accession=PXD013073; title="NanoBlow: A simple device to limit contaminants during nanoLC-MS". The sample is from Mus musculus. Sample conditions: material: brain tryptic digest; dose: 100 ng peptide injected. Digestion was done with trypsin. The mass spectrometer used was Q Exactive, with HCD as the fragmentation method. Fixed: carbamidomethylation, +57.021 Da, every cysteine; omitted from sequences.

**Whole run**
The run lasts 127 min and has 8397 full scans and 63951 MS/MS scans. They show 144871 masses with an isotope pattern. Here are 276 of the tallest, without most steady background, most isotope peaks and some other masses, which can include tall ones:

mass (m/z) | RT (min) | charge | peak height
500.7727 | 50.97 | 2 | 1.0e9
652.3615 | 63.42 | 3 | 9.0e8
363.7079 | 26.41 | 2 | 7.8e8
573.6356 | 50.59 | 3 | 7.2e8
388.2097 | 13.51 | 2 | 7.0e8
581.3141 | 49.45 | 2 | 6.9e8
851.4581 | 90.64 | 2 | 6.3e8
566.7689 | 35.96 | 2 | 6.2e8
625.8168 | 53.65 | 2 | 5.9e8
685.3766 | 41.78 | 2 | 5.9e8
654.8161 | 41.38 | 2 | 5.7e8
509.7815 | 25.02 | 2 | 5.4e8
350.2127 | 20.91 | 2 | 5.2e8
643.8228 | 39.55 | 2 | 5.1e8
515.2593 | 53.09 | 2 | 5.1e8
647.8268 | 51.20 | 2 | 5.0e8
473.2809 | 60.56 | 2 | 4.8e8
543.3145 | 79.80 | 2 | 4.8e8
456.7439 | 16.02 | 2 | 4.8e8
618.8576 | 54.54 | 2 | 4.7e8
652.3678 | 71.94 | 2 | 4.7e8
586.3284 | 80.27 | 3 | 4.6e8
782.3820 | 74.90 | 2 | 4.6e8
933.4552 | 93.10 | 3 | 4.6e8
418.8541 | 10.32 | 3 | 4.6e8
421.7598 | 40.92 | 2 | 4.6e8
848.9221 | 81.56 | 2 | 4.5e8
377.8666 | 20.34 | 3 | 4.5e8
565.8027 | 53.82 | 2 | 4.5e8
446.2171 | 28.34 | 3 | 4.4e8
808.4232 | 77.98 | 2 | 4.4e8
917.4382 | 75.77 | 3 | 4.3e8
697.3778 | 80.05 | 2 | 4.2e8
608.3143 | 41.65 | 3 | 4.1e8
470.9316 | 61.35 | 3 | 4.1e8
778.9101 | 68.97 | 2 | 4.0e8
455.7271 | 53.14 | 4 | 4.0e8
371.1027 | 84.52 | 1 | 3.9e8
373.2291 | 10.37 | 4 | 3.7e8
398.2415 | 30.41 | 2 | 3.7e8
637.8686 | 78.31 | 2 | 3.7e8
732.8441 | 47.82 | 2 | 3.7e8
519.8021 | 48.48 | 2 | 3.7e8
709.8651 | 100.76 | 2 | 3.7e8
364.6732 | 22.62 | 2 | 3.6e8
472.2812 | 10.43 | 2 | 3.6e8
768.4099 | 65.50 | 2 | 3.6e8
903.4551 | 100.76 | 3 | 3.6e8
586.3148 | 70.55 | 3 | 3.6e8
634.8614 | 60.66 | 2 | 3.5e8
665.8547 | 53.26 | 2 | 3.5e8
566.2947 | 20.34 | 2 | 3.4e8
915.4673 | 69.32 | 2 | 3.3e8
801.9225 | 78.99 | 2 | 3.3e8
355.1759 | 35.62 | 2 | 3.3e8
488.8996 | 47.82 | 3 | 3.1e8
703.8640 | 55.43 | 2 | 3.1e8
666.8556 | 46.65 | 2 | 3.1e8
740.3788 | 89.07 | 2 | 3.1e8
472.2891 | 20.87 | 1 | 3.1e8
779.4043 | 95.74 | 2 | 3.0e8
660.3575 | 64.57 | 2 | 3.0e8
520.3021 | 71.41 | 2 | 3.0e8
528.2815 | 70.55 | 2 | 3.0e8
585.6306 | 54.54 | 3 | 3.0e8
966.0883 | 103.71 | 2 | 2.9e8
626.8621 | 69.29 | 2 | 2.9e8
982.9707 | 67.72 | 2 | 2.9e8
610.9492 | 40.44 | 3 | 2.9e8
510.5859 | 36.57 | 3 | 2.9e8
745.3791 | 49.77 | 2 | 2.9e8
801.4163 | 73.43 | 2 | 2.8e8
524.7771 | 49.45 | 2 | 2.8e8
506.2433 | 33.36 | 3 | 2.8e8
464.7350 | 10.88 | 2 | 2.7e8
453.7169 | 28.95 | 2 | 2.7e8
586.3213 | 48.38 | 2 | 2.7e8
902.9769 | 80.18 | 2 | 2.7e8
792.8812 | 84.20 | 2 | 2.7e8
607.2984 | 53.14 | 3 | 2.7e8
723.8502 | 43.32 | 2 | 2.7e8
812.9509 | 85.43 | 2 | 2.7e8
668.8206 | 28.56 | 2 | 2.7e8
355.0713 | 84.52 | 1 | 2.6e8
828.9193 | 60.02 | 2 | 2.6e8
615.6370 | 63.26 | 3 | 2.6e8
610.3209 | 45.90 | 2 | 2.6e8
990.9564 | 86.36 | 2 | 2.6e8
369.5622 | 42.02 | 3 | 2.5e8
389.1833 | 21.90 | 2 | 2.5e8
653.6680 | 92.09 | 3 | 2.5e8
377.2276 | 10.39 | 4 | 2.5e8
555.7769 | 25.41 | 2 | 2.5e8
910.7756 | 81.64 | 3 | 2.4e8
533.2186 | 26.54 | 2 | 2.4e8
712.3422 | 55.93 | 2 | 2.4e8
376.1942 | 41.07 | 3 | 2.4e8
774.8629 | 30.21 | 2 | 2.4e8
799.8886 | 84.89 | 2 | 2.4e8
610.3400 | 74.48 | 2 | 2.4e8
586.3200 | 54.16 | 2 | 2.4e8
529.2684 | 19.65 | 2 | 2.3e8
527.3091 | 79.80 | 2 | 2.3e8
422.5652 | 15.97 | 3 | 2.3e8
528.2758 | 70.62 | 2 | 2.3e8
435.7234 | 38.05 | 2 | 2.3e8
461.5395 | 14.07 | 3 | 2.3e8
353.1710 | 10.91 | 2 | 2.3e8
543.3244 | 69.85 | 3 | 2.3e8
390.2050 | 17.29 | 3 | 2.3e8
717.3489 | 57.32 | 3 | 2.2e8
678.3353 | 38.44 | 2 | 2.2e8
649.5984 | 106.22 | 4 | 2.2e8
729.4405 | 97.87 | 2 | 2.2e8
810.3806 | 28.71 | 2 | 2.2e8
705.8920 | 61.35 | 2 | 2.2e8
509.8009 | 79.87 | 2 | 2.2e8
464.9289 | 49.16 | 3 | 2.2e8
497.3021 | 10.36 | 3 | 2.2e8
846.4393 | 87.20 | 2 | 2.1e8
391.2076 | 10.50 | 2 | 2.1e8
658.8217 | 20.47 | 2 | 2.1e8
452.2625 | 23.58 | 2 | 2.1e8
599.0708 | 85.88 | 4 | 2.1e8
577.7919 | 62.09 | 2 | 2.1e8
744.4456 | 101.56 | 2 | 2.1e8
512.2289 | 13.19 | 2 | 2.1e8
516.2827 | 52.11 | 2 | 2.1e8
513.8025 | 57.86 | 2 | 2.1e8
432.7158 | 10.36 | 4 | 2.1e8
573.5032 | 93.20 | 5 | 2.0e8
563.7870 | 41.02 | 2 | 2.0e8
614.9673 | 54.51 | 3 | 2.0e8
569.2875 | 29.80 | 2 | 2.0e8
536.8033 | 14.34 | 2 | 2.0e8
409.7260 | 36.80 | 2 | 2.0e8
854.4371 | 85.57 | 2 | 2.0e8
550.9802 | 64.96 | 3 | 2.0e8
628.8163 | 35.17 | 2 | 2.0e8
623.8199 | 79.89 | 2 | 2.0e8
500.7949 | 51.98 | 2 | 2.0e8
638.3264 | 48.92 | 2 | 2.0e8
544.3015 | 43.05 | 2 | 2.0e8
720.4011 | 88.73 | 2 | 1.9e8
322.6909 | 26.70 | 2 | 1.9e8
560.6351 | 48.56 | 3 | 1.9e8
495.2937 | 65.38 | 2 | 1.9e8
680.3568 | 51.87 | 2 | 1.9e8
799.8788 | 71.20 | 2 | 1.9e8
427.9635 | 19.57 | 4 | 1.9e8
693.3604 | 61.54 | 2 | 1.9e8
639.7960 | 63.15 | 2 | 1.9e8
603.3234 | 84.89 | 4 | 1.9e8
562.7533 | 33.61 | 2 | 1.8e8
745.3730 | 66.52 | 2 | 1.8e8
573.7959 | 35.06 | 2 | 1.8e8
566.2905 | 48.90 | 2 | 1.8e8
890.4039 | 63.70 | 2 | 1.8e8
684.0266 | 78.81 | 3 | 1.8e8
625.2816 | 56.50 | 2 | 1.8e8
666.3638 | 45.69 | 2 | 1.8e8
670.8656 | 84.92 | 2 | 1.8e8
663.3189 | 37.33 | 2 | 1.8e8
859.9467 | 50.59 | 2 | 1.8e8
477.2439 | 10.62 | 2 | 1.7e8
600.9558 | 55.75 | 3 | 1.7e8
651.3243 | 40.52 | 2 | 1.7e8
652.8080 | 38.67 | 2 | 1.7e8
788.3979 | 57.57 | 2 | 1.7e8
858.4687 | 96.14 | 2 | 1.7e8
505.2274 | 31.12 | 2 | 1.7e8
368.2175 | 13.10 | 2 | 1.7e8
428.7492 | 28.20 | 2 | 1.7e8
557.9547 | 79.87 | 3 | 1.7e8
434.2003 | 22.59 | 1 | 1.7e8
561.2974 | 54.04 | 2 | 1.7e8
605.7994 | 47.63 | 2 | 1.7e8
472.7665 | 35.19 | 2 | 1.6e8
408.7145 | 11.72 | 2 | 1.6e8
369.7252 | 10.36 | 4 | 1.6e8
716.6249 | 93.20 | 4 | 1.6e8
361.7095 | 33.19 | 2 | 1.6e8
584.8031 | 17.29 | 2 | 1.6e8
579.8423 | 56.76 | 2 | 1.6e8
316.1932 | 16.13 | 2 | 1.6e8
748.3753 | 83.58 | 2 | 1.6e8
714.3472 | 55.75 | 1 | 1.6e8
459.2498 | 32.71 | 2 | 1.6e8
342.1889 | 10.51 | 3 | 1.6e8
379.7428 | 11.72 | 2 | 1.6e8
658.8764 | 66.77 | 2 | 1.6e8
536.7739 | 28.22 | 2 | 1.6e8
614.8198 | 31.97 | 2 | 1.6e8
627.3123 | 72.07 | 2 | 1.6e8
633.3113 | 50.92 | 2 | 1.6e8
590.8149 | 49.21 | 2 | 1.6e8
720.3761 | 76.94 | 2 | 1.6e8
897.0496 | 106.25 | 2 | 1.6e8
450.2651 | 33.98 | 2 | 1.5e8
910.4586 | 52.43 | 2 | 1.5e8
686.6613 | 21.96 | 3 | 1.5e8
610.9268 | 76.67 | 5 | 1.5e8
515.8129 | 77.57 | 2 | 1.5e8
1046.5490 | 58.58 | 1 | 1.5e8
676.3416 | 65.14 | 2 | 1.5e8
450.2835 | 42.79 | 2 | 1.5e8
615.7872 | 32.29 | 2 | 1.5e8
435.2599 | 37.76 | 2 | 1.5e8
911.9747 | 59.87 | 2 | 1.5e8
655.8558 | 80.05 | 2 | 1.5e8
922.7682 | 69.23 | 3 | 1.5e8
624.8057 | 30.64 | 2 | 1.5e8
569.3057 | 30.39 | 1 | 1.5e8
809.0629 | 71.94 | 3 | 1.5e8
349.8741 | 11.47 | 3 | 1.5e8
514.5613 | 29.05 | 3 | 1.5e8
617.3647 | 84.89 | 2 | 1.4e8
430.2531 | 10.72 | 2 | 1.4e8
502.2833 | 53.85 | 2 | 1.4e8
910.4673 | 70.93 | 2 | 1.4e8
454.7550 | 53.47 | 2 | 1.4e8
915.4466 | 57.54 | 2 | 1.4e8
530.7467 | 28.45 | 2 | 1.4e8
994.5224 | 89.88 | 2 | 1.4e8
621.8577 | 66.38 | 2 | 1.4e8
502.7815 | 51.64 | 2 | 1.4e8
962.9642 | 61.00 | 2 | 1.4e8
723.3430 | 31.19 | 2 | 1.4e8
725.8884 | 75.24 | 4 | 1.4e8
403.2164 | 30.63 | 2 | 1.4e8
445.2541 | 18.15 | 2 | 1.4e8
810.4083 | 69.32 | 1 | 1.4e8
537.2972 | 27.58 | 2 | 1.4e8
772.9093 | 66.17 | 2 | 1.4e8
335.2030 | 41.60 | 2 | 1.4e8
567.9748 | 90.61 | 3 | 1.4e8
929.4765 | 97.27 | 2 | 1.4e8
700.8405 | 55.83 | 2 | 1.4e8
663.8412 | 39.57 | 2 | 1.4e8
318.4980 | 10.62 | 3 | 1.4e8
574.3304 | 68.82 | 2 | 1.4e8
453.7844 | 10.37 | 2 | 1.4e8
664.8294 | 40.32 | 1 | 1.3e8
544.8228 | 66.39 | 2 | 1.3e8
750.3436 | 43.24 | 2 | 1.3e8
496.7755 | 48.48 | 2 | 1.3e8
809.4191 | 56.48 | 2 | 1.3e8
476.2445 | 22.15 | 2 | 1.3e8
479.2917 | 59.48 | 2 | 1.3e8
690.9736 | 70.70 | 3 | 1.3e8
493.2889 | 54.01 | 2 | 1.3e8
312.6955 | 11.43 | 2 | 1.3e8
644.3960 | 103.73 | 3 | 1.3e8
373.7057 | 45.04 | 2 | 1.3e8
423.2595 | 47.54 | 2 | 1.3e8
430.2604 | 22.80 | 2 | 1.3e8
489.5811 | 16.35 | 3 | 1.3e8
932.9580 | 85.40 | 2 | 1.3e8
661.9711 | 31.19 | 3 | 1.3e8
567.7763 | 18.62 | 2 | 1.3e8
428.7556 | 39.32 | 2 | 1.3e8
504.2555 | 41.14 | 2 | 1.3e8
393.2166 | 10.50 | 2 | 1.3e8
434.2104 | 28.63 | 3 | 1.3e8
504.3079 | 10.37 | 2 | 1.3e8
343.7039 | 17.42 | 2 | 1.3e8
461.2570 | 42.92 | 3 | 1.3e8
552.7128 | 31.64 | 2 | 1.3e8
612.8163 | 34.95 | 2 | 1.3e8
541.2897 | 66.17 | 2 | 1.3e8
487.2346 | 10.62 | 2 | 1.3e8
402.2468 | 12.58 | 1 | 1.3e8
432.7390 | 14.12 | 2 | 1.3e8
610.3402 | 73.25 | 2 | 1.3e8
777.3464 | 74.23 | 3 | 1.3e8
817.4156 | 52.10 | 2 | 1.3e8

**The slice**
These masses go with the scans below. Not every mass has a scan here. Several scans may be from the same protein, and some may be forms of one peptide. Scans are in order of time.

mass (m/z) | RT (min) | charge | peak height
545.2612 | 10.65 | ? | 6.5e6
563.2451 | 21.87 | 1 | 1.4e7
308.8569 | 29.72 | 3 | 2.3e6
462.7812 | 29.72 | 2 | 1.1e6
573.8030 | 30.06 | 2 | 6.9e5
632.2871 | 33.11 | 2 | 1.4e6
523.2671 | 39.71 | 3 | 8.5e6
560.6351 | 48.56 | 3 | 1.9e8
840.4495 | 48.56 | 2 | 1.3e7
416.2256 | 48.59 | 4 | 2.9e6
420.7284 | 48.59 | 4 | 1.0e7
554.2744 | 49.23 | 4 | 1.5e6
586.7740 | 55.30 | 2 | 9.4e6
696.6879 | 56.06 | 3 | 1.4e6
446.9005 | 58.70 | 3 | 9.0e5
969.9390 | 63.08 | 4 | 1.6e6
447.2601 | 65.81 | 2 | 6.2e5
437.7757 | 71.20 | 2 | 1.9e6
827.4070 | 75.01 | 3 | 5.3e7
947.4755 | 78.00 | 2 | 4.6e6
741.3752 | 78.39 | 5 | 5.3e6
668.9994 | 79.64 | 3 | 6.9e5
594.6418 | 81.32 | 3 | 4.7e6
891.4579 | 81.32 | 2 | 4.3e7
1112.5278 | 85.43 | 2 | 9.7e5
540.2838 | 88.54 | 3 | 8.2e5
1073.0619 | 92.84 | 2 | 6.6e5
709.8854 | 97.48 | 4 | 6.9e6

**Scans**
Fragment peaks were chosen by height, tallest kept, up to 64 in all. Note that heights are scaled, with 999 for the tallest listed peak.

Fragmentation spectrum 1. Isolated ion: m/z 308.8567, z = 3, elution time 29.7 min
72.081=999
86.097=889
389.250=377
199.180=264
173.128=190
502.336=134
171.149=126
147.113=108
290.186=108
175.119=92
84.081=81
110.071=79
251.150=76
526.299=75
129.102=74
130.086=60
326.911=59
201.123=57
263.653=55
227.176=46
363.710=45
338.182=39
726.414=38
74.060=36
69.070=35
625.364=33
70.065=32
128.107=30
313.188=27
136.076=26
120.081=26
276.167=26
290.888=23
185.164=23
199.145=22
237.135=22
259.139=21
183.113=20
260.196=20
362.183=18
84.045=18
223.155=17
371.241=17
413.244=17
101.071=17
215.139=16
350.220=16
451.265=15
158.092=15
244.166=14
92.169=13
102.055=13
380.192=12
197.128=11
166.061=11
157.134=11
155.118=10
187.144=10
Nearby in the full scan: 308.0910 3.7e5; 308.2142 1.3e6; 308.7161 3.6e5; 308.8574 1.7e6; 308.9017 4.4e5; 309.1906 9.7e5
Sequence: VVTVHLEK 98%
Protein: Nuclear migration protein nudC (Nudc, O35685)
Assignments: 72.081 -> Imm-V | 86.097 -> Imm-L/I | 173.128 -> internal VT-CO | 171.149 -> a2+ | 147.113 -> y1+ | 84.081 -> Imm-K-NH3 | 110.071 -> Imm-H | 251.150 -> internal HL | 526.299 -> y4+ | 129.102 -> y1-H2O+ | 130.086 -> y1-NH3+ | 201.123 -> internal VT | 263.653 -> y4++ | 363.710 -> y6++ | 338.182 -> internal TVH | 726.414 -> y6+ | 74.060 -> y1++ | 625.364 -> y5+ | 313.188 -> y5++ | 199.145 -> b2+ | 237.135 -> internal VH | 183.113 -> internal VT-H2O | 362.183 -> internal HLE-H2O | 84.045 -> Imm-E-H2O | 223.155 -> internal HL-CO | 413.244 -> y7++ | 350.220 -> internal VHL | 451.265 -> internal TVHL | 102.055 -> Imm-E | 380.192 -> internal HLE

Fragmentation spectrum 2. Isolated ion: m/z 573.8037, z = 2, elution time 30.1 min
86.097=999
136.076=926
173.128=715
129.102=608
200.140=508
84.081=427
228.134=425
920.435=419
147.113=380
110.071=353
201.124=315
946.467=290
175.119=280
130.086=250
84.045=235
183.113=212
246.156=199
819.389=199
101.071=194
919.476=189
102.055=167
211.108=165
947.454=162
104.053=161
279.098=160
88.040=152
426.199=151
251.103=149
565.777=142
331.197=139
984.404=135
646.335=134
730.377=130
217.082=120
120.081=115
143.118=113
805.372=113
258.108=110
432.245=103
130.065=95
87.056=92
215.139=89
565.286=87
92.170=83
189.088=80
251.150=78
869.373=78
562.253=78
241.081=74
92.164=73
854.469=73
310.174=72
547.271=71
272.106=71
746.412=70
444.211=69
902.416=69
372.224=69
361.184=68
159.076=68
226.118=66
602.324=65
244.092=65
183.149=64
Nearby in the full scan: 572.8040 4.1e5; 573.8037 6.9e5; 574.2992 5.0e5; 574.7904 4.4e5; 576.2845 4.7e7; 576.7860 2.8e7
Sequence: LNSSVVDTPSK 99%
Protein: ubiquitinyl hydrolase 1 (Usp31, E9Q6Y8)
Assignments: 86.097 -> Imm-L/I | 129.102 -> y1-H2O+ | 200.140 -> a2+ | 84.081 -> Imm-K-NH3 | 228.134 -> b2+ | 147.113 -> y1+ | 130.086 -> y1-NH3+ | 919.476 -> y9+ | 211.108 -> b2-NH3+ | 88.040 -> Imm-D | 331.197 -> y3+ | 646.335 -> y6+ | 432.245 -> y4+ | 87.056 -> Imm-N | 565.286 -> prec-NH3++ | 547.271 -> y5+

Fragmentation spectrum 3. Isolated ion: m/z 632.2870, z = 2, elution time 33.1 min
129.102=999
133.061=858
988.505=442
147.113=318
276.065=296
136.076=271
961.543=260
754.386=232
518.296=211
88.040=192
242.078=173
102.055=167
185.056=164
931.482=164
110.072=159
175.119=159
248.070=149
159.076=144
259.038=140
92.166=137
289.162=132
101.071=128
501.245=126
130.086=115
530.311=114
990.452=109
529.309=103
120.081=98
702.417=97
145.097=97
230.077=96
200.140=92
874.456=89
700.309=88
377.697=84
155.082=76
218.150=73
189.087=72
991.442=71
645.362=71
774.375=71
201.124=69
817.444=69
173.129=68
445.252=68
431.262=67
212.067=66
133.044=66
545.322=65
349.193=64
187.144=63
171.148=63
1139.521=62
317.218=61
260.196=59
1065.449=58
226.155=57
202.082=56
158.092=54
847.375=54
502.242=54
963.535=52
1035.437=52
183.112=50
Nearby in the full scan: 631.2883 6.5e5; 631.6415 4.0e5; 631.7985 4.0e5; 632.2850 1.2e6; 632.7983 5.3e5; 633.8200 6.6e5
Sequence: DCGGGDALSNGIK 99%
Protein: Oxysterol-binding protein-related protein 1 (Osbpl1a, Q91XL9)
Assignments: 129.102 -> y1-H2O+ | 988.505 -> y11+ | 147.113 -> y1+ | 276.065 -> b2+ | 518.296 -> y5+ | 88.040 -> a1+ | 931.482 -> y10+ | 248.070 -> a2+ | 130.086 -> y1-NH3+ | 702.417 -> y7+ | 230.077 -> internal GGD | 874.456 -> y9+ | 817.444 -> y8+ | 431.262 -> y4+ | 133.044 -> Imm-C(cam) | 317.218 -> y3+ | 260.196 -> y2+

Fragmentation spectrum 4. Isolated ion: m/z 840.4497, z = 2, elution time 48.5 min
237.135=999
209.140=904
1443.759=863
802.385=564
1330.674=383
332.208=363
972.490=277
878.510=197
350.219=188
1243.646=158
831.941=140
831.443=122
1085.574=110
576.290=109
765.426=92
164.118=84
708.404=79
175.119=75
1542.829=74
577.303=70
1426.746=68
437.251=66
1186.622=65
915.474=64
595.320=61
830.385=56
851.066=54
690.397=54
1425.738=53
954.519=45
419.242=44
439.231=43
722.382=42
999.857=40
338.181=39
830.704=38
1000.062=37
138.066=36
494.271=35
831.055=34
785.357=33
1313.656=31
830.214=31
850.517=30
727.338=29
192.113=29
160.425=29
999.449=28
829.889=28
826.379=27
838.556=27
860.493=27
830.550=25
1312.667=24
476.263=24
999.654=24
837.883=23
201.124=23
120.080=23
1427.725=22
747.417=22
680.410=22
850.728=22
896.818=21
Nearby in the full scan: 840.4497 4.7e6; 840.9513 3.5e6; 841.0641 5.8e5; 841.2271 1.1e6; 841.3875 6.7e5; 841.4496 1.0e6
Sequence: HVLSGTLGIPEHTYR 99%
Protein: Thy-1 membrane glycoprotein (Thy1, P01831)
Assignments: 237.135 -> b2+ | 209.140 -> a2+ | 1443.759 -> y13+ | 802.385 -> y6+ | 1330.674 -> y12+ | 332.208 -> b3-H2O+ | 972.490 -> y8+ | 878.510 -> b9+ | 350.219 -> b3+ | 1243.646 -> y11+ | 831.941 -> prec-NH3++ | 831.443 -> prec-H2O++ | 1085.574 -> y9+ | 576.290 -> y4+ | 765.426 -> b8+ | 708.404 -> b7+ | 175.119 -> y1+ | 1542.829 -> y14+ | 1426.746 -> y13-H2O+ 13C | 437.251 -> b4+ | 1186.622 -> y10+ | 915.474 -> y7+ | 595.320 -> b6+ | 690.397 -> b7-H2O+ | 1425.738 -> y13-H2O+ | 419.242 -> b4-H2O+ | 439.231 -> y3+ | 722.382 -> y13++ | 338.181 -> y2+ | 494.271 -> b5+ | 785.357 -> y6-NH3+ | 1313.656 -> y12-NH3+ | 850.517 -> a9+ | 860.493 -> b9-H2O+ | 1312.667 -> y12-H2O+ | 476.263 -> b5-H2O+ | 201.124 -> internal LS | 747.417 -> b8-H2O+ | 680.410 -> a7+

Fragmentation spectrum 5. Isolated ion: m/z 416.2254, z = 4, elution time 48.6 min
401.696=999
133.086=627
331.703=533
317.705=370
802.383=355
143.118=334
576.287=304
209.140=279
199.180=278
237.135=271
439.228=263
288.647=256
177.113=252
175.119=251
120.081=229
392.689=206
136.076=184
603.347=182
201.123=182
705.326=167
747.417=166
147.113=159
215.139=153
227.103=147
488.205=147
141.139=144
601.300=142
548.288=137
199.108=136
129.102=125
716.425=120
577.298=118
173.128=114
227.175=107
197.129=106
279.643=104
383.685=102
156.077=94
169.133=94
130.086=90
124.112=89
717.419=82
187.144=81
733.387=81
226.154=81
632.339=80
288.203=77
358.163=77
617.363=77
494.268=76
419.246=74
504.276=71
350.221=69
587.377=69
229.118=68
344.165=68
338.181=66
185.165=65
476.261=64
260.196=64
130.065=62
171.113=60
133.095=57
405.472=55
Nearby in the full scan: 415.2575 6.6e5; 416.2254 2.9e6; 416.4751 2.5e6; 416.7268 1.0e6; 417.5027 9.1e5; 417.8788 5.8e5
Relative to scan 4, this peptide measures about 18.01 Da lighter. Shared peaks include scan 4's b2+, b3+, b5+, y1+, y2+, y3+, y4+ and y6+. Shifted by that mass: scan 4's b8+ to 747.417.
Sequence: HVLSGT(-18.01)LGIPEHTYR 55% or HVLS(-18.01)GTLGIPEHTYR 25% or anything else 20%
Protein: Thy-1 membrane glycoprotein (Thy1, P01831)
Assignments, assuming the first: 401.696 -> y6++ | 802.383 -> y6+ | 576.287 -> y4+ | 209.140 -> a2+ | 237.135 -> b2+ | 439.228 -> y3+ | 288.647 -> y4++ | 175.119 -> y1+ | 392.689 -> y6-H2O++ | 136.076 -> Imm-Y | 705.326 -> y5+ | 747.417 -> b8+ | 279.643 -> y4-H2O++ | 494.268 -> b5+ | 419.246 -> b4-H2O+ | 350.221 -> b3+ | 344.165 -> y5-H2O++ | 338.181 -> y2+ | 476.261 -> b5-H2O+

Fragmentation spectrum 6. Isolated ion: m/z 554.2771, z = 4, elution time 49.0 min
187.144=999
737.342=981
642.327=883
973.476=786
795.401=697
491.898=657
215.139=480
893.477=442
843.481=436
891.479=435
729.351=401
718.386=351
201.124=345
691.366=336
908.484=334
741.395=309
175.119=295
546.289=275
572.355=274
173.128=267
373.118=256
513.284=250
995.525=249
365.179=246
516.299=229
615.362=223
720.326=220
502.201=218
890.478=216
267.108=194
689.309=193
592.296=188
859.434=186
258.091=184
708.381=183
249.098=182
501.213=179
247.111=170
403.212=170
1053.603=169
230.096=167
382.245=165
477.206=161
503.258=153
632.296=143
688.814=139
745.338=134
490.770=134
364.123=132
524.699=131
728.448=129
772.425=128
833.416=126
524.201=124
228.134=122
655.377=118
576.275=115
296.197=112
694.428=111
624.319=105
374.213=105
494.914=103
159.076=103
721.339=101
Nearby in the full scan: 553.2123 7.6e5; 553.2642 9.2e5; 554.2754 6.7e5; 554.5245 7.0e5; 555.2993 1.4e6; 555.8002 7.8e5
Sequence: KGPVMEVPCDKPFPEEQAR 99%
Protein: Calcium/calmodulin-dependent protein kinase kinase 1 (Camkk1, Q8VBY2)
Assignments: 737.342 -> y12++ | 642.327 -> b6+ | 973.476 -> y8+ | 491.898 -> y12+++ | 729.351 -> y6+ | 741.395 -> b7+ | 175.119 -> y1+ | 373.118 -> internal PCD | 513.284 -> b5+ | 365.179 -> y6++ | 689.309 -> y11++ 13C | 501.213 -> internal PCDK | 382.245 -> b4+ | 503.258 -> y4+ | 632.296 -> y5+ | 688.814 -> y11++ | 624.319 -> b6-H2O+ | 374.213 -> y3+

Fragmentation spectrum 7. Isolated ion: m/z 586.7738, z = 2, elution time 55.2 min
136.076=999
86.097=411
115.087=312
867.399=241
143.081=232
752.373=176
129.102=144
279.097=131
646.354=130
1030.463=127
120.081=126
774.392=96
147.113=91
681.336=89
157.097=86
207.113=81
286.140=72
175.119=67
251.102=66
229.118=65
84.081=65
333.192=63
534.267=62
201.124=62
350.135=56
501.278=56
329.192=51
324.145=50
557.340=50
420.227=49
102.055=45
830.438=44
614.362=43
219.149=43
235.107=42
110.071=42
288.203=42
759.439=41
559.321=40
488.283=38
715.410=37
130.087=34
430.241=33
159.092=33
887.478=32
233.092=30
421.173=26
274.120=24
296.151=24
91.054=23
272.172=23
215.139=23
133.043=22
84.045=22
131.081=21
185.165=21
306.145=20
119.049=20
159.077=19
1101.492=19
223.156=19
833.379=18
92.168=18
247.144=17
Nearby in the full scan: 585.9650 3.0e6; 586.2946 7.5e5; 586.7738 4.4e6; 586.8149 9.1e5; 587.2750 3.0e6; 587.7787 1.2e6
Sequence: AAYDAFNSWK 99%
Protein: Succinate-semialdehyde dehydrogenase, mitochondrial (Aldh5a1, Q8BWF0)
Assignments: 136.076 -> Imm-Y | 115.087 -> a2+ | 867.399 -> y7+ | 143.081 -> b2+ | 752.373 -> y6+ | 129.102 -> y1-H2O+ | 279.097 -> internal YD | 1030.463 -> y8+ | 120.081 -> Imm-F | 147.113 -> y1+ | 681.336 -> y5+ | 207.113 -> internal AY-CO | 251.102 -> internal YD-CO | 84.081 -> Imm-K-NH3 | 333.192 -> y2+ | 534.267 -> y4+ | 350.135 -> internal AYD | 420.227 -> y3+ | 235.107 -> internal AY | 130.087 -> y1-NH3+ | 159.092 -> Imm-W | 421.173 -> b4+ | 274.120 -> internal SW | 306.145 -> b3+ | 1101.492 -> y9+
Probably co-isolated: VFDKDGNGYISAAELR/3 at m/z 585.63, with 175.119 -> y1+ | 247.144 -> b2+ | 288.203 -> y2+ | 488.283 -> y4+ | 559.321 -> y5+ | 646.354 -> y6+ | 759.439 -> y7+ | 833.379 -> b8+

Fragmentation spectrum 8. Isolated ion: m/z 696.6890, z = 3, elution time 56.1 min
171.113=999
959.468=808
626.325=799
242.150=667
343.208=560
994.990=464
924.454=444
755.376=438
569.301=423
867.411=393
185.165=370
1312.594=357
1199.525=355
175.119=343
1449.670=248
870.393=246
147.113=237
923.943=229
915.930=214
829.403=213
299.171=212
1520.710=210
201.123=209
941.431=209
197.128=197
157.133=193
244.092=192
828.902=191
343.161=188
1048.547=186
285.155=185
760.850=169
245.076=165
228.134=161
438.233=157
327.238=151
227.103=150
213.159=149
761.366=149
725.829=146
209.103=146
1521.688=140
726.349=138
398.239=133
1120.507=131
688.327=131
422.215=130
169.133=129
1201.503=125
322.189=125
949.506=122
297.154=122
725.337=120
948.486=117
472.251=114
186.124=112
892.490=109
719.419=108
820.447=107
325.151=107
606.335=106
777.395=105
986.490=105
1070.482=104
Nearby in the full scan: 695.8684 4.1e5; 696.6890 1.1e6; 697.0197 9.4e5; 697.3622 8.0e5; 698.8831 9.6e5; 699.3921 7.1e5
Sequence: VAAINVAHLEEADEGPEPAR 99%
Protein: Calcium/calmodulin-dependent protein kinase kinase 1 (Camkk1, Q8VBY2)
Assignments: 171.113 -> b2+ | 959.468 -> y18++ | 626.325 -> y6+ | 242.150 -> b3+ | 343.208 -> y3+ | 994.990 -> y19++ | 755.376 -> y7+ | 569.301 -> y5+ | 867.411 -> y16++ | 1312.594 -> y12+ | 1199.525 -> y11+ | 175.119 -> y1+ | 1449.670 -> y13+ | 870.393 -> y8+ | 923.943 -> y17++ | 299.171 -> internal AIN | 1520.710 -> y14+ | 941.431 -> y9+ | 285.155 -> y5++ | 760.850 -> y14++ | 245.076 -> internal DE | 228.134 -> internal IN | 227.103 -> internal PE | 209.103 -> internal AH | 398.239 -> internal AINV | 422.215 -> internal NVAH | 322.189 -> internal AHL | 725.337 -> y13++ | 472.251 -> y4+ | 986.490 -> y19-NH3++ | 1070.482 -> y10+

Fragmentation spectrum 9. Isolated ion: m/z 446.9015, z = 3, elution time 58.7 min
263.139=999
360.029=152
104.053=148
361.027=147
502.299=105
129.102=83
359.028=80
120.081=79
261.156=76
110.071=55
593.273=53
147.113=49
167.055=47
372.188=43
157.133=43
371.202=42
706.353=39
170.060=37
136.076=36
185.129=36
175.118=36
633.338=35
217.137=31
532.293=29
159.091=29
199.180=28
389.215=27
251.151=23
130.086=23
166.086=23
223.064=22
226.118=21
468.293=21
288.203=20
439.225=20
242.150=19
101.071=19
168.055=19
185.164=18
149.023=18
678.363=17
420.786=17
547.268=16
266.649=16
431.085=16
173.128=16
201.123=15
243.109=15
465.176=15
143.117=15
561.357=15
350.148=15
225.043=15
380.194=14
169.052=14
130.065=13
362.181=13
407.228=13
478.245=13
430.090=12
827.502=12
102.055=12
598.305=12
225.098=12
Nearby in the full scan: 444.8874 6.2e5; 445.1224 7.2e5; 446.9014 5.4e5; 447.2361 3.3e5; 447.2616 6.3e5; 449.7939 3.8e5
Sequence: KWYDLMIQNK 99%
Protein: Succinate-semialdehyde dehydrogenase, mitochondrial (Aldh5a1, Q8BWF0)
Assignments: 104.053 -> Imm-M | 502.299 -> y4+ | 129.102 -> y1-H2O+ | 261.156 -> y2+ | 593.273 -> b4+ | 147.113 -> y1+ | 372.188 -> y3-NH3+ | 371.202 -> y3-H2O+ | 706.353 -> b5+ | 136.076 -> Imm-Y | 633.338 -> y5+ | 159.091 -> Imm-W | 389.215 -> y3+ | 130.086 -> y1-NH3+ | 101.071 -> Imm-Q | 678.363 -> a5+ | 465.176 -> internal WYD | 478.245 -> b3+

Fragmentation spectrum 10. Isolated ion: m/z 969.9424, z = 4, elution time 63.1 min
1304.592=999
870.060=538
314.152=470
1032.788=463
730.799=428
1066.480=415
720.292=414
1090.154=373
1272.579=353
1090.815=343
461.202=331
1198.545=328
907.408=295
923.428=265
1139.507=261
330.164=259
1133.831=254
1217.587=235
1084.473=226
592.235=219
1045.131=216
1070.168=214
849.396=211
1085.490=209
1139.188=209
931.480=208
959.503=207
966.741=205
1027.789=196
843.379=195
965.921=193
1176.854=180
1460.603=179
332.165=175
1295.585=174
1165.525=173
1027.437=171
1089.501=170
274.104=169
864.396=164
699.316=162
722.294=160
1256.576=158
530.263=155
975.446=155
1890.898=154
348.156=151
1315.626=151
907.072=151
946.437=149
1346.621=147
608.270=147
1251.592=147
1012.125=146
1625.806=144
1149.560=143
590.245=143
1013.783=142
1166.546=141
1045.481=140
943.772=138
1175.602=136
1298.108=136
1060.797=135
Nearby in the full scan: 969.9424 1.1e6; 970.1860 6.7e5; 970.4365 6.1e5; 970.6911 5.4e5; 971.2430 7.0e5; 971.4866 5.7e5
Sequence: MSLEFATGDSTQPN(+0.98)GGLSHTGTPKPPGVQM(+15.99)DQPCCR picked at isotope +1 80% or MSLEFATGDSTQPNGGLSHTGTPKPPGVQM(+15.99)DQPCCR picked at isotope +2 5%
Protein: Endophilin-A1 (Sh3gl2, Q62420)
Assignments, assuming the first: 1304.592 -> y24++ | 870.060 -> y24+++ | 314.152 -> b3-H2O+ | 1032.788 -> y29+++ | 730.799 -> y12++ | 1066.480 -> y30+++ | 720.292 -> y5+ | 1090.154 -> y31+++ | 461.202 -> b4+ | 1198.545 -> y22++ | 330.164 -> internal SLE | 592.235 -> y4+ | 1139.188 -> y32+++ | 843.379 -> y14++ | 1460.603 -> y12+ | 332.165 -> b3+ | 1295.585 -> y24-H2O++ | 274.104 -> internal TGD | 722.294 -> y12-NH3++ | 975.446 -> y27+++ | 348.156 -> internal EFA | 946.437 -> y26+++ | 608.270 -> b5+ | 1013.783 -> y28+++ | 1166.546 -> y22-CH4SO++

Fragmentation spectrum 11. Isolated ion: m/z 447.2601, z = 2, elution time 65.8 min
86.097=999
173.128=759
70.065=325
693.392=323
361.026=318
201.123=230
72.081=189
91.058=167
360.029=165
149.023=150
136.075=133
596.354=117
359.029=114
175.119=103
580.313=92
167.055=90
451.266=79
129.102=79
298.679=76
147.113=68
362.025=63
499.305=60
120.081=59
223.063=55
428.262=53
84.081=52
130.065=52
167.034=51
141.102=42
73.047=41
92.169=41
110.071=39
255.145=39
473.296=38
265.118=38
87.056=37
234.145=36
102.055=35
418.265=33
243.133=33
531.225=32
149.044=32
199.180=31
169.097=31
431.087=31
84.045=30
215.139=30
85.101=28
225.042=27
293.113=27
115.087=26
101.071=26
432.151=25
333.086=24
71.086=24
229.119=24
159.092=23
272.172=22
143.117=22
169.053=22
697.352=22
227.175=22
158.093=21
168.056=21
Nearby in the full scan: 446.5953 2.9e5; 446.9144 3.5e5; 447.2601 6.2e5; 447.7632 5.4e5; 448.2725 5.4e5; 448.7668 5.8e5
Sequence: SILEYLR 35% or anything else 65%
Protein: Leucine-rich repeat-containing protein 47 (Lrrc47, Q505F5), if the peptide is right
Assignments: 86.097 -> Imm-L/I | 173.128 -> a2+ | 693.392 -> y5+ | 201.123 -> b2+ | 136.075 -> Imm-Y | 175.119 -> y1+ | 580.313 -> y4+ | 451.266 -> y3+ | 265.118 -> internal EY-CO | 102.055 -> Imm-E | 243.133 -> internal LE | 199.180 -> internal IL-CO | 84.045 -> Imm-E-H2O | 215.139 -> internal LE-CO | 293.113 -> internal EY | 227.175 -> internal IL | 158.093 -> y1-NH3+

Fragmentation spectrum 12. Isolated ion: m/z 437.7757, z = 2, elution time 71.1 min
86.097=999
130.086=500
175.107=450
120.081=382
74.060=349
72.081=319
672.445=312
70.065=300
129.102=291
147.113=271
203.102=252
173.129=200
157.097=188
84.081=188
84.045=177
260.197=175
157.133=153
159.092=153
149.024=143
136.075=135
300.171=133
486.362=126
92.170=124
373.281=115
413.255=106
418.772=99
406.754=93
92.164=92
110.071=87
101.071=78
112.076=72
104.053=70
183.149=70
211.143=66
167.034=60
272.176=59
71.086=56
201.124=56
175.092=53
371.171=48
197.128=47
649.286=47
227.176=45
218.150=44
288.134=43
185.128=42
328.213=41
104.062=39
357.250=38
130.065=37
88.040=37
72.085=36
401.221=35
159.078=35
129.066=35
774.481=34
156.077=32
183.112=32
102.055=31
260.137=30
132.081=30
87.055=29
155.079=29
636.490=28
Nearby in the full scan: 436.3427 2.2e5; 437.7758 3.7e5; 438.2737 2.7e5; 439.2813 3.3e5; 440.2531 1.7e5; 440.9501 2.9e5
Sequence: TTWLLLK 99%
Protein: Actin-binding LIM protein 2 (Ablim2, Q8BL65)
Assignments: 86.097 -> Imm-L/I | 130.086 -> y1-NH3+ | 175.107 -> a2+ | 74.060 -> a1+ | 672.445 -> y5+ | 129.102 -> y1-H2O+ | 147.113 -> y1+ | 203.102 -> b2+ | 84.081 -> Imm-K-NH3 | 260.197 -> y2+ | 159.092 -> Imm-W | 300.171 -> internal WL | 486.362 -> y4+ | 373.281 -> y3+ | 413.255 -> internal WLL | 272.176 -> internal WL-CO | 371.171 -> b3-H2O+ | 227.176 -> internal LL | 288.134 -> internal TW | 328.213 -> y5-NH3++ | 401.221 -> internal TWL | 260.137 -> internal TW-CO

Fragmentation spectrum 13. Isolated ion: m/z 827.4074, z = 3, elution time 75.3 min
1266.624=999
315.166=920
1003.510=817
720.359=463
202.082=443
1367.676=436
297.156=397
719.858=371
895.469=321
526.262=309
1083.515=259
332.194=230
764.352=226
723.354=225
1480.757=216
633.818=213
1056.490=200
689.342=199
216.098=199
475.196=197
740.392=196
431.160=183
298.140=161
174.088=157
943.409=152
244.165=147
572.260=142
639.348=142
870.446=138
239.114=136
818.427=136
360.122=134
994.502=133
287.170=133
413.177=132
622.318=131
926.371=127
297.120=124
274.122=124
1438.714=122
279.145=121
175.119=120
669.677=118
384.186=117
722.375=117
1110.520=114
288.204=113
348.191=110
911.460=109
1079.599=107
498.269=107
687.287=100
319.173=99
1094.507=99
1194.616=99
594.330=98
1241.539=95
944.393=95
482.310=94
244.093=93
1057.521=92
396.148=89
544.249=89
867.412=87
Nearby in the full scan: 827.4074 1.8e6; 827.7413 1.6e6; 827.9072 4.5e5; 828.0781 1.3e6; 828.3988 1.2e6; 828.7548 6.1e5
Sequence: NSLCPSGGNILTPLLQQDCHQK 99%
Protein: CD81 antigen (Cd81, P35762)
Assignments: 1266.624 -> y10+ | 315.166 -> b3+ | 1003.510 -> y18++ | 202.082 -> b2+ | 1367.676 -> y11+ | 297.156 -> b3-H2O+ | 526.262 -> internal PSGGNI | 1083.515 -> y19++ | 1480.757 -> y12+ | 633.818 -> y10++ | 1056.490 -> y8+ | 216.098 -> internal QD-CO | 475.196 -> b4+ | 298.140 -> b3-NH3+ | 174.088 -> a2+ | 943.409 -> y7+ | 994.502 -> y18-H2O++ | 287.170 -> a3+ | 413.177 -> internal PSGGN | 926.371 -> y7-NH3+ | 274.122 -> internal LC | 911.460 -> y16++ | 687.287 -> y5+ | 1094.507 -> b20-H2O++ | 244.093 -> internal QD

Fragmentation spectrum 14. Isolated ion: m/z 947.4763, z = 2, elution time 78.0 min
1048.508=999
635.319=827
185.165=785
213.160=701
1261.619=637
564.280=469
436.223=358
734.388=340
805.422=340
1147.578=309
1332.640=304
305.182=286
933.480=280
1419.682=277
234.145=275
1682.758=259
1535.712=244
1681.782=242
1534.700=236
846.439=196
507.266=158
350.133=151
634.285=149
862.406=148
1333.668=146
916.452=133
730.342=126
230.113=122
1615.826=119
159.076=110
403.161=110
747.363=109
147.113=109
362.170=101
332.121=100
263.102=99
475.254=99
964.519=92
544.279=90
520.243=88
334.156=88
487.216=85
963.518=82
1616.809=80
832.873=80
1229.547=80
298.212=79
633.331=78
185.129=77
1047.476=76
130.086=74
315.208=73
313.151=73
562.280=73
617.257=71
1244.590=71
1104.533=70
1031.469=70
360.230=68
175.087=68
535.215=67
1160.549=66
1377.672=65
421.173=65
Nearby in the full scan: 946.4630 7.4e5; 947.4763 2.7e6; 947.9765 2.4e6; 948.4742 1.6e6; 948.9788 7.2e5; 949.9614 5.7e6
Sequence: IVFDSANVDQAVAGAMASK 99%
Protein: Succinate-semialdehyde dehydrogenase, mitochondrial (Aldh5a1, Q8BWF0)
Assignments: 1048.508 -> y11+ | 635.319 -> y7+ | 185.165 -> a2+ | 213.160 -> b2+ | 1261.619 -> y13+ | 564.280 -> y6+ | 436.223 -> y4+ | 734.388 -> y8+ | 805.422 -> y9+ | 1147.578 -> y12+ | 1332.640 -> y14+ | 305.182 -> y3+ | 933.480 -> y10+ | 1419.682 -> y15+ | 234.145 -> y2+ | 1535.712 -> y16+ 13C | 1681.782 -> y17+ | 1534.700 -> y16+ | 846.439 -> b8+ | 507.266 -> y5+ | 350.133 -> internal FDS | 916.452 -> y10-NH3+ | 730.342 -> b7-NH3+ | 159.076 -> internal SA | 747.363 -> b7+ | 147.113 -> y1+ | 362.170 -> internal VFD | 332.121 -> internal FDS-H2O | 263.102 -> internal FD | 475.254 -> b4+ | 544.279 -> b5-H2O+ | 832.873 -> y17-NH3++ | 633.331 -> b6+ | 130.086 -> y1-NH3+ | 562.280 -> b5+ | 1244.590 -> y13-NH3+ | 1031.469 -> y11-NH3+ | 360.230 -> b3+ | 1160.549 -> b11+ | 421.173 -> internal FDSA

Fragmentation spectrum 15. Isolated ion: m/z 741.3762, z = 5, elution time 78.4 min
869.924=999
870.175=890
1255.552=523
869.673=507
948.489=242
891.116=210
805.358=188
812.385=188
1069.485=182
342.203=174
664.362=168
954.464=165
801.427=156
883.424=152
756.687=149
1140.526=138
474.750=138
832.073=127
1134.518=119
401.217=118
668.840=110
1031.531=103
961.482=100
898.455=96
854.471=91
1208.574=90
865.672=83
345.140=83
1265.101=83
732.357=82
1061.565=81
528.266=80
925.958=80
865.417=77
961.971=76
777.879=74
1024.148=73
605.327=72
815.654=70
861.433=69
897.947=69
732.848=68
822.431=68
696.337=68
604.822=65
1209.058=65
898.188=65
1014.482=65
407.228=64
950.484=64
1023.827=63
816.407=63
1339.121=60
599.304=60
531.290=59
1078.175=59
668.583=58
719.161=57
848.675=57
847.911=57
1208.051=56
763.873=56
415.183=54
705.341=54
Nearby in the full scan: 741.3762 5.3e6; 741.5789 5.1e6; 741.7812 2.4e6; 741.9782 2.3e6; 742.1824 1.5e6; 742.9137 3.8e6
Sequence: LISEQVSHHPPISAFHAEGLNNDFIFHGSIYPK picked at isotope +1 85% or anything else 15%
Protein: Oxysterol-binding protein-related protein 1 (Osbpl1a, Q91XL9)
Assignments: 948.489 -> y8+ | 891.116 -> y24+++ | 664.362 -> y6+ | 801.427 -> y7+ | 474.750 -> y8++ | 832.073 -> b23+++ | 401.217 -> y7++ | 1031.531 -> b9+ | 961.482 -> y17++ | 345.140 -> internal SEQ | 1061.565 -> y9+ | 925.958 -> y16++ | 605.327 -> y10++ 13C | 861.433 -> y15++ | 822.431 -> b15++ | 604.822 -> y10++ | 1014.482 -> b9-NH3+ | 407.228 -> y3+ | 531.290 -> y9++

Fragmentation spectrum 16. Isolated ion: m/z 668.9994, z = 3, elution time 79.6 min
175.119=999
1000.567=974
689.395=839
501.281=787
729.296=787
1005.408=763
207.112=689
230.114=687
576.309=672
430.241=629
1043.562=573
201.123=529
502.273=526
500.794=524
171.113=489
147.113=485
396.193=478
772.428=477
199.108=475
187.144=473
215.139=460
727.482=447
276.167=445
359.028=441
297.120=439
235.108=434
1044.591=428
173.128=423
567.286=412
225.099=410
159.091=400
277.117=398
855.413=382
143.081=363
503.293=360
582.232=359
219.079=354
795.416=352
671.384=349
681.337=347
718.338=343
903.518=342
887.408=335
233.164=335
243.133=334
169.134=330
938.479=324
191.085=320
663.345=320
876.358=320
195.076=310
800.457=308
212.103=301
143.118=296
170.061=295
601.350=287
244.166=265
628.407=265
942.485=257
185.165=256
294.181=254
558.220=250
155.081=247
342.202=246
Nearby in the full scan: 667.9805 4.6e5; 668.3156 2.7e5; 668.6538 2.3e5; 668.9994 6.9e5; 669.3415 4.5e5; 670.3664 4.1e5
Sequence: HQSGGN(+0.98)FFEPTLLSNVTR 50% or HQ(+0.98)SGGNFFEPTLLSNVTR 45%
Protein: Succinate-semialdehyde dehydrogenase, mitochondrial (Aldh5a1, Q8BWF0)
Assignments, assuming the first: 175.119 -> y1+ | 1000.567 -> y9+ | 689.395 -> y6+ | 729.296 -> b7+ | 1005.408 -> b9+ | 576.309 -> y5+ | 500.794 -> y9++ | 276.167 -> y2+ | 225.099 -> b5-H2O++ | 582.232 -> b6+ | 671.384 -> y6-H2O+ | 903.518 -> y8+ | 876.358 -> b8+

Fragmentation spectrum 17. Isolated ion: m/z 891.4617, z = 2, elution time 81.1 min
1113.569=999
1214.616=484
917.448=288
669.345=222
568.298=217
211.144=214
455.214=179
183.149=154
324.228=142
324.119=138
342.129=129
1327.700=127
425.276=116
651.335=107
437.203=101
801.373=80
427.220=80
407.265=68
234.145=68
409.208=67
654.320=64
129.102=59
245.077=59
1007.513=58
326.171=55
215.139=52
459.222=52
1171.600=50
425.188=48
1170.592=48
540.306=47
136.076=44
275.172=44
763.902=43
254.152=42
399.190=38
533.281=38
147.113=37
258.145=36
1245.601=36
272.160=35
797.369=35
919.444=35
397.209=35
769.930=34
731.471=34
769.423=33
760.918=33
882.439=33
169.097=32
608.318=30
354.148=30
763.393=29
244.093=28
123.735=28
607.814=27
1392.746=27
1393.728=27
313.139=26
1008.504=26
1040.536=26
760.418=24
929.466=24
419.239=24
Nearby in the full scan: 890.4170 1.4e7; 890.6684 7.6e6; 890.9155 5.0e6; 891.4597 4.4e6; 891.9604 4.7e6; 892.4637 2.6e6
Sequence: EDPLLTPVPASENPFR 99%
Protein: Guanine nucleotide-binding protein G(I)/G(S)/G(O) subunit gamma-2 (Gng2, P63213)
Assignments: 1113.569 -> y10+ | 1214.616 -> y11+ | 917.448 -> y8+ | 669.345 -> b6+ | 568.298 -> b5+ | 211.144 -> internal PL | 455.214 -> b4+ | 183.149 -> internal PL-CO | 324.228 -> internal PLL | 324.119 -> b3-H2O+ | 342.129 -> b3+ | 1327.700 -> y12+ | 425.276 -> internal PLLT | 651.335 -> b6-H2O+ | 437.203 -> b4-H2O+ | 427.220 -> a4+ | 245.077 -> b2+ | 326.171 -> internal DPL | 215.139 -> internal LT | 540.306 -> a5+ | 533.281 -> y4+ | 769.930 -> y14++ 13C | 769.423 -> y14++ | 760.918 -> y14-H2O++ 13C | 169.097 -> internal PA | 608.318 -> y11++ 13C | 244.093 -> internal EN | 607.814 -> y11++ | 760.418 -> y14-H2O++ | 419.239 -> y3+

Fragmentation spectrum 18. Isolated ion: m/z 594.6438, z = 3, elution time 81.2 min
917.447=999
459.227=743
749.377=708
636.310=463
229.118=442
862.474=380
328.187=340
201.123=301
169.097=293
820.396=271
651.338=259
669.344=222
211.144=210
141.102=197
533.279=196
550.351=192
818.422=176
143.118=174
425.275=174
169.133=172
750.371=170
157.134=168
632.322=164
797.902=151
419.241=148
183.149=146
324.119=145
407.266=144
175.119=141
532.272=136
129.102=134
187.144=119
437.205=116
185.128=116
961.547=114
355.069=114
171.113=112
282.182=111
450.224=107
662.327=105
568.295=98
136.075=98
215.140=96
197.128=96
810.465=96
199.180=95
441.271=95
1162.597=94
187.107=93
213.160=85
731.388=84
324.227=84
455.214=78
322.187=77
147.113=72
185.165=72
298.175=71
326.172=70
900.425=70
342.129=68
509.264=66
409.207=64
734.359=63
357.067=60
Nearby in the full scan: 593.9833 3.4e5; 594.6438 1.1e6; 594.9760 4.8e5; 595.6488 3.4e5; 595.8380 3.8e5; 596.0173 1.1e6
Same neutral mass as scan 17, at another charge and at about the same time. Recurring here: scan 17's b3+, b4+, b5+, b6+, y3+, y4+ and y8+.
Sequence: EDPLLTPVPASENPFR 99%
Protein: Guanine nucleotide-binding protein G(I)/G(S)/G(O) subunit gamma-2 (Gng2, P63213)
Assignments: 917.447 -> y8+ | 459.227 -> y8++ | 820.396 -> y7+ | 651.338 -> b6-H2O+ | 669.344 -> b6+ | 533.279 -> y4+ | 818.422 -> y15-NH3++ | 425.275 -> internal PLLT | 419.241 -> y3+ | 324.119 -> b3-H2O+ | 175.119 -> y1+ | 437.205 -> b4-H2O+ | 450.224 -> y8-H2O++ | 662.327 -> y5+ | 568.295 -> b5+ | 324.227 -> internal PLL | 455.214 -> b4+ | 322.187 -> y2+ | 298.175 -> internal TPV | 326.172 -> internal DPL | 900.425 -> y8-NH3+ | 342.129 -> b3+

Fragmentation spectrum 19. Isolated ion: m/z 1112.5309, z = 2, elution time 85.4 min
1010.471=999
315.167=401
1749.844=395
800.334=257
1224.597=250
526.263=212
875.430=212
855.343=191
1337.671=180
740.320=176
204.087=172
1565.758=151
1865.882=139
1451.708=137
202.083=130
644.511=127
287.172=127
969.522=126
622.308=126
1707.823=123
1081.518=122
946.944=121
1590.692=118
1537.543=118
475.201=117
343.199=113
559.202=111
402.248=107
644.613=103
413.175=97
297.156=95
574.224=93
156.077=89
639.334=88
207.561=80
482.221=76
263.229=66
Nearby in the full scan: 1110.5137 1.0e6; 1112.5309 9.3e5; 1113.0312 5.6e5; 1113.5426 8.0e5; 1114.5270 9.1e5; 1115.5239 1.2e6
Compared with scan 13, the neutral mass is about 256.15 Da lighter. Recurring here: that scan's b2+, b3+ and b4+. Shifted by that mass, divided by the ion's charge: scan 13's y8+ to 800.334 (y6+ here), y10+ to 1010.471 (y8+ here), y12+ to 1224.597 (y10+ here), y18++ to 875.430 (y16++ here).
Sequence: NSLCPSGGNILTPLLQQDCH 99%
Protein: CD81 antigen (Cd81, P35762)
Assignments: 1010.471 -> y8+ | 315.167 -> b3+ | 1749.844 -> y16+ | 800.334 -> y6+ | 1224.597 -> y10+ | 526.263 -> internal PSGGNI | 875.430 -> y16++ | 1337.671 -> y11+ | 1565.758 -> y14+ | 1451.708 -> y12+ | 202.083 -> b2+ | 287.172 -> a3+ | 946.944 -> y17-NH3++ | 475.201 -> b4+ | 559.202 -> y4+ | 413.175 -> internal PSGGN | 297.156 -> b3-H2O+ | 156.077 -> y1+

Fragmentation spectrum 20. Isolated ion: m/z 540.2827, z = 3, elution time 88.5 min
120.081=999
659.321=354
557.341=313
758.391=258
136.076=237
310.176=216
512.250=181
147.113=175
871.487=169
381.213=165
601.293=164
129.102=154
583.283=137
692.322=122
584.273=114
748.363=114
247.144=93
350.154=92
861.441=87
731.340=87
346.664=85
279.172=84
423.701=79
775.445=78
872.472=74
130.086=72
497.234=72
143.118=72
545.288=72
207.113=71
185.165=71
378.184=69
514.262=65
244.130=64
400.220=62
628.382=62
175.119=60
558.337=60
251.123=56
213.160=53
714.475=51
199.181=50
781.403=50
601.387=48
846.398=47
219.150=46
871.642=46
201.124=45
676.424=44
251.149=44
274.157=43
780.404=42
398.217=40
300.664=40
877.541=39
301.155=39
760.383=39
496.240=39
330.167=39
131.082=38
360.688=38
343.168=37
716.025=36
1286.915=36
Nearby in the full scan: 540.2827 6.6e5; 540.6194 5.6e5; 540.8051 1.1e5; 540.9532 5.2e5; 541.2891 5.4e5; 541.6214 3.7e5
Sequence: DKGVNSFLVFMAYK 99%
Protein: Dihydropyrimidinase-related protein 4 (Dpysl4, O35098)
Assignments: 120.081 -> Imm-F | 659.321 -> y5+ | 758.391 -> y6+ | 136.076 -> Imm-Y | 310.176 -> y2+ | 512.250 -> y4+ | 147.113 -> y1+ | 871.487 -> y7+ | 381.213 -> y3+ | 601.293 -> b6+ | 129.102 -> y1-H2O+ | 583.283 -> b6-H2O+ | 584.273 -> b6-NH3+ | 748.363 -> b7+ | 247.144 -> internal VF | 350.154 -> internal FMA | 861.441 -> b8+ | 731.340 -> b7-NH3+ | 130.086 -> y1-NH3+ | 497.234 -> b5-NH3+ | 545.288 -> b10-H2O++ | 185.165 -> internal LV-CO | 378.184 -> internal VFM | 514.262 -> b5+ | 244.130 -> b2+ | 400.220 -> b4+ | 213.160 -> internal LV | 219.150 -> internal VF-CO | 301.155 -> b3+ | 330.167 -> y5++

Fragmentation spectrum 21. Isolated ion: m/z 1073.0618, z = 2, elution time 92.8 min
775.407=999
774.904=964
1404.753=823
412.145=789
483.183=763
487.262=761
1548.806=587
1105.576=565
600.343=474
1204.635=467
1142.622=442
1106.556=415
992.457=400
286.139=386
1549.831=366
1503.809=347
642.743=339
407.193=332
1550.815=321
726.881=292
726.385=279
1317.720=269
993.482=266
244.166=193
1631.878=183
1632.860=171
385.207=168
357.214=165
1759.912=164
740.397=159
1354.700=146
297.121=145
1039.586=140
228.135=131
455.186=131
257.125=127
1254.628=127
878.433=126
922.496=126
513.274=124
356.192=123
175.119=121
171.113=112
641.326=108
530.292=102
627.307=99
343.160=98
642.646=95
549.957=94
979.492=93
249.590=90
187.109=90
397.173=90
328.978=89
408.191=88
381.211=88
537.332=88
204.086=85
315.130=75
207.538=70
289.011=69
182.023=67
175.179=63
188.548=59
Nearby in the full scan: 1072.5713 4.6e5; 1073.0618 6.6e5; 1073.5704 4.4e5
Sequence: GIDVQQVSLVINYDLPTNR picked at isotope +1 40% or anything else 60%
Protein: Eukaryotic initiation factor 4A-I (Eif4a1, P60843) (or a close relative), if the peptide is right
Assignments: 1404.753 -> y12+ | 487.262 -> y4+ | 1105.576 -> y9+ | 600.343 -> y5+ | 1204.635 -> y10+ | 286.139 -> b3+ | 1503.809 -> y13+ | 1317.720 -> y11+ | 1631.878 -> y14+ | 385.207 -> b4+ | 357.214 -> a4+ | 1759.912 -> y15+ | 740.397 -> b7+ | 1039.586 -> b10+ | 878.433 -> y7+ | 922.496 -> b9-H2O+ | 513.274 -> b5+ | 356.192 -> internal VQQ | 175.119 -> y1+ | 171.113 -> b2+ | 641.326 -> b6+ | 343.160 -> internal DVQ

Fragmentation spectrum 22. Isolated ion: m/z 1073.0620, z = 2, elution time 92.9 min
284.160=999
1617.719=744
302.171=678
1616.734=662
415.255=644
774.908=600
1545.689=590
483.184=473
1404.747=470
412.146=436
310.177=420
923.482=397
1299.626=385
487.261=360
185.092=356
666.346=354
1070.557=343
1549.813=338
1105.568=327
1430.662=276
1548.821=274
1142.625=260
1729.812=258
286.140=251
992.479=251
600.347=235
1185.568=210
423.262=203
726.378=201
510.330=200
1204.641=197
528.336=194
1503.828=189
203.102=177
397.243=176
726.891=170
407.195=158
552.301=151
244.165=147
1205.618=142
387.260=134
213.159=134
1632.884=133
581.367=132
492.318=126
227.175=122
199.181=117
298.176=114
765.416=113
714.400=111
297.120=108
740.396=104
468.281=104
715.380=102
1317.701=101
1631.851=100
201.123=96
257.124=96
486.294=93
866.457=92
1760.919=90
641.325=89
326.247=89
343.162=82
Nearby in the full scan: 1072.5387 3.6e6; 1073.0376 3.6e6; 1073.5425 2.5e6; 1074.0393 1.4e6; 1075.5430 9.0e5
Sequence: GIDVQQ(+0.98)VSLVINYDLPTNR 25% or GIDVQ(+0.98)QVSLVINYDLPTNR 15% or anything else 60%
Protein: Eukaryotic initiation factor 4A-I (Eif4a1, P60843) (or a close relative), if the peptide is right
Assignments, assuming the first: 1404.747 -> y12+ | 923.482 -> b9-H2O+ | 487.261 -> y4+ | 1105.568 -> y9+ | 286.140 -> b3+ | 992.479 -> y8+ | 600.347 -> y5+ | 1204.641 -> y10+ | 1503.828 -> y13+ | 1632.884 -> y14+ | 715.380 -> y6+ | 1317.701 -> y11+ | 1760.919 -> y15+

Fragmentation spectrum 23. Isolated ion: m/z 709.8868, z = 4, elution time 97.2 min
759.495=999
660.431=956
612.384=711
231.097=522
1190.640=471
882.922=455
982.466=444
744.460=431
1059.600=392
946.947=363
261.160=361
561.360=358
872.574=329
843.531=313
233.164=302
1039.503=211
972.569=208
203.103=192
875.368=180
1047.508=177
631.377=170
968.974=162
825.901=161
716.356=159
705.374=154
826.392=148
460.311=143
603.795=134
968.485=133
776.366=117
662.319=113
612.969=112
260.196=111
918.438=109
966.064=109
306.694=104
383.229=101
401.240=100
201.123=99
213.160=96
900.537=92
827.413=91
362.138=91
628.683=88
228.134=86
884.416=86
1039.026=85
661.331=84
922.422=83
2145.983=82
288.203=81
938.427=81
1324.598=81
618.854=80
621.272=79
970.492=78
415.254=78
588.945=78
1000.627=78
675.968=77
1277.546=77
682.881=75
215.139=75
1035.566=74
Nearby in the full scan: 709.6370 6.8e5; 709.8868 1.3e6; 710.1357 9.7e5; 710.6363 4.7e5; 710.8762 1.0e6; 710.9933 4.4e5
Sequence: no peptide assigned

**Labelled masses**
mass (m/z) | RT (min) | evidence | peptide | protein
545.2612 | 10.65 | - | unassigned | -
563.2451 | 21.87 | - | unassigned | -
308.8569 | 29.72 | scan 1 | VVTVHLEK | Nudc
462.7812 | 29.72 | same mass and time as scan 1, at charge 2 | VVTVHLEK | Nudc
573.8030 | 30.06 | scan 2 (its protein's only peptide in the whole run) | LNSSVVDTPSK | Usp31 (rests on one peptide)
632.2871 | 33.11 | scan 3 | DCGGGDALSNGIK | Osbpl1a
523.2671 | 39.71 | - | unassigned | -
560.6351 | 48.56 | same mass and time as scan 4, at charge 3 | HVLSGTLGIPEHTYR | Thy1
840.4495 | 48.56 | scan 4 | HVLSGTLGIPEHTYR | Thy1
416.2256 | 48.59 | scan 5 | HVLSGT(-18.01)LGIPEHTYR (site uncertain) | Thy1
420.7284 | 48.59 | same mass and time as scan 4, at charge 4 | HVLSGTLGIPEHTYR | Thy1
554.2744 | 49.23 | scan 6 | KGPVMEVPCDKPFPEEQAR | Camkk1
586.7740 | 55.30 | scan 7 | AAYDAFNSWK | Aldh5a1
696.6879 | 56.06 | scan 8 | VAAINVAHLEEADEGPEPAR | Camkk1
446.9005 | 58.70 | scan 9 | KWYDLMIQNK | Aldh5a1
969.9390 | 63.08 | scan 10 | MSLEFATGDSTQPN(+0.98)GGLSHTGTPKPPGVQM(+15.99)DQPCCR picked at isotope +1 (uncertain) | Sh3gl2
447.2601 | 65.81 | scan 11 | SILEYLR (only a guess) | Lrrc47, if the peptide is right
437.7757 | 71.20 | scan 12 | TTWLLLK | Ablim2
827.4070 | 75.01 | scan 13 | NSLCPSGGNILTPLLQQDCHQK | Cd81
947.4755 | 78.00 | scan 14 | IVFDSANVDQAVAGAMASK | Aldh5a1
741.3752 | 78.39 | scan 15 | LISEQVSHHPPISAFHAEGLNNDFIFHGSIYPK picked at isotope +1 | Osbpl1a
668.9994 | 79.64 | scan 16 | HQSGGN(+0.98)FFEPTLLSNVTR (site uncertain) | Aldh5a1
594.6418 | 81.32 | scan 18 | EDPLLTPVPASENPFR | Gng2
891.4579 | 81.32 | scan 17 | EDPLLTPVPASENPFR | Gng2
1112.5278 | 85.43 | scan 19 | NSLCPSGGNILTPLLQQDCH | Cd81
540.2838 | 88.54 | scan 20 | DKGVNSFLVFMAYK | Dpysl4
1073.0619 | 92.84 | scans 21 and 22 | GIDVQQVSLVINYDLPTNR picked at isotope +1 (only a guess) | Eif4a1 (or a close relative), if the peptide is right
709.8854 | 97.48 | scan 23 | unassigned | -

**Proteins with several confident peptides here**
- Scans 3 and 15: 2 peptides of Oxysterol-binding protein-related protein 1 (Osbpl1a, Q91XL9). These scans cover residues 519-531 and 644-676 of its 950 residues.
- Scans 6 and 8: 2 peptides of Calcium/calmodulin-dependent protein kinase kinase 1 (Camkk1, Q8VBY2). These scans cover residues 20-39 and 235-253 of its 505 residues.
- Scans 7, 9, 14 and 16: 4 peptides of Succinate-semialdehyde dehydrogenase, mitochondrial (Aldh5a1, Q8BWF0). These scans cover residues 92-101, 114-123, 302-320 and 401-418 of its 523 residues.
- Scans 13 and 19: 2 peptides of CD81 antigen (Cd81, P35762). These scans cover residues 172-193 of its 236 residues.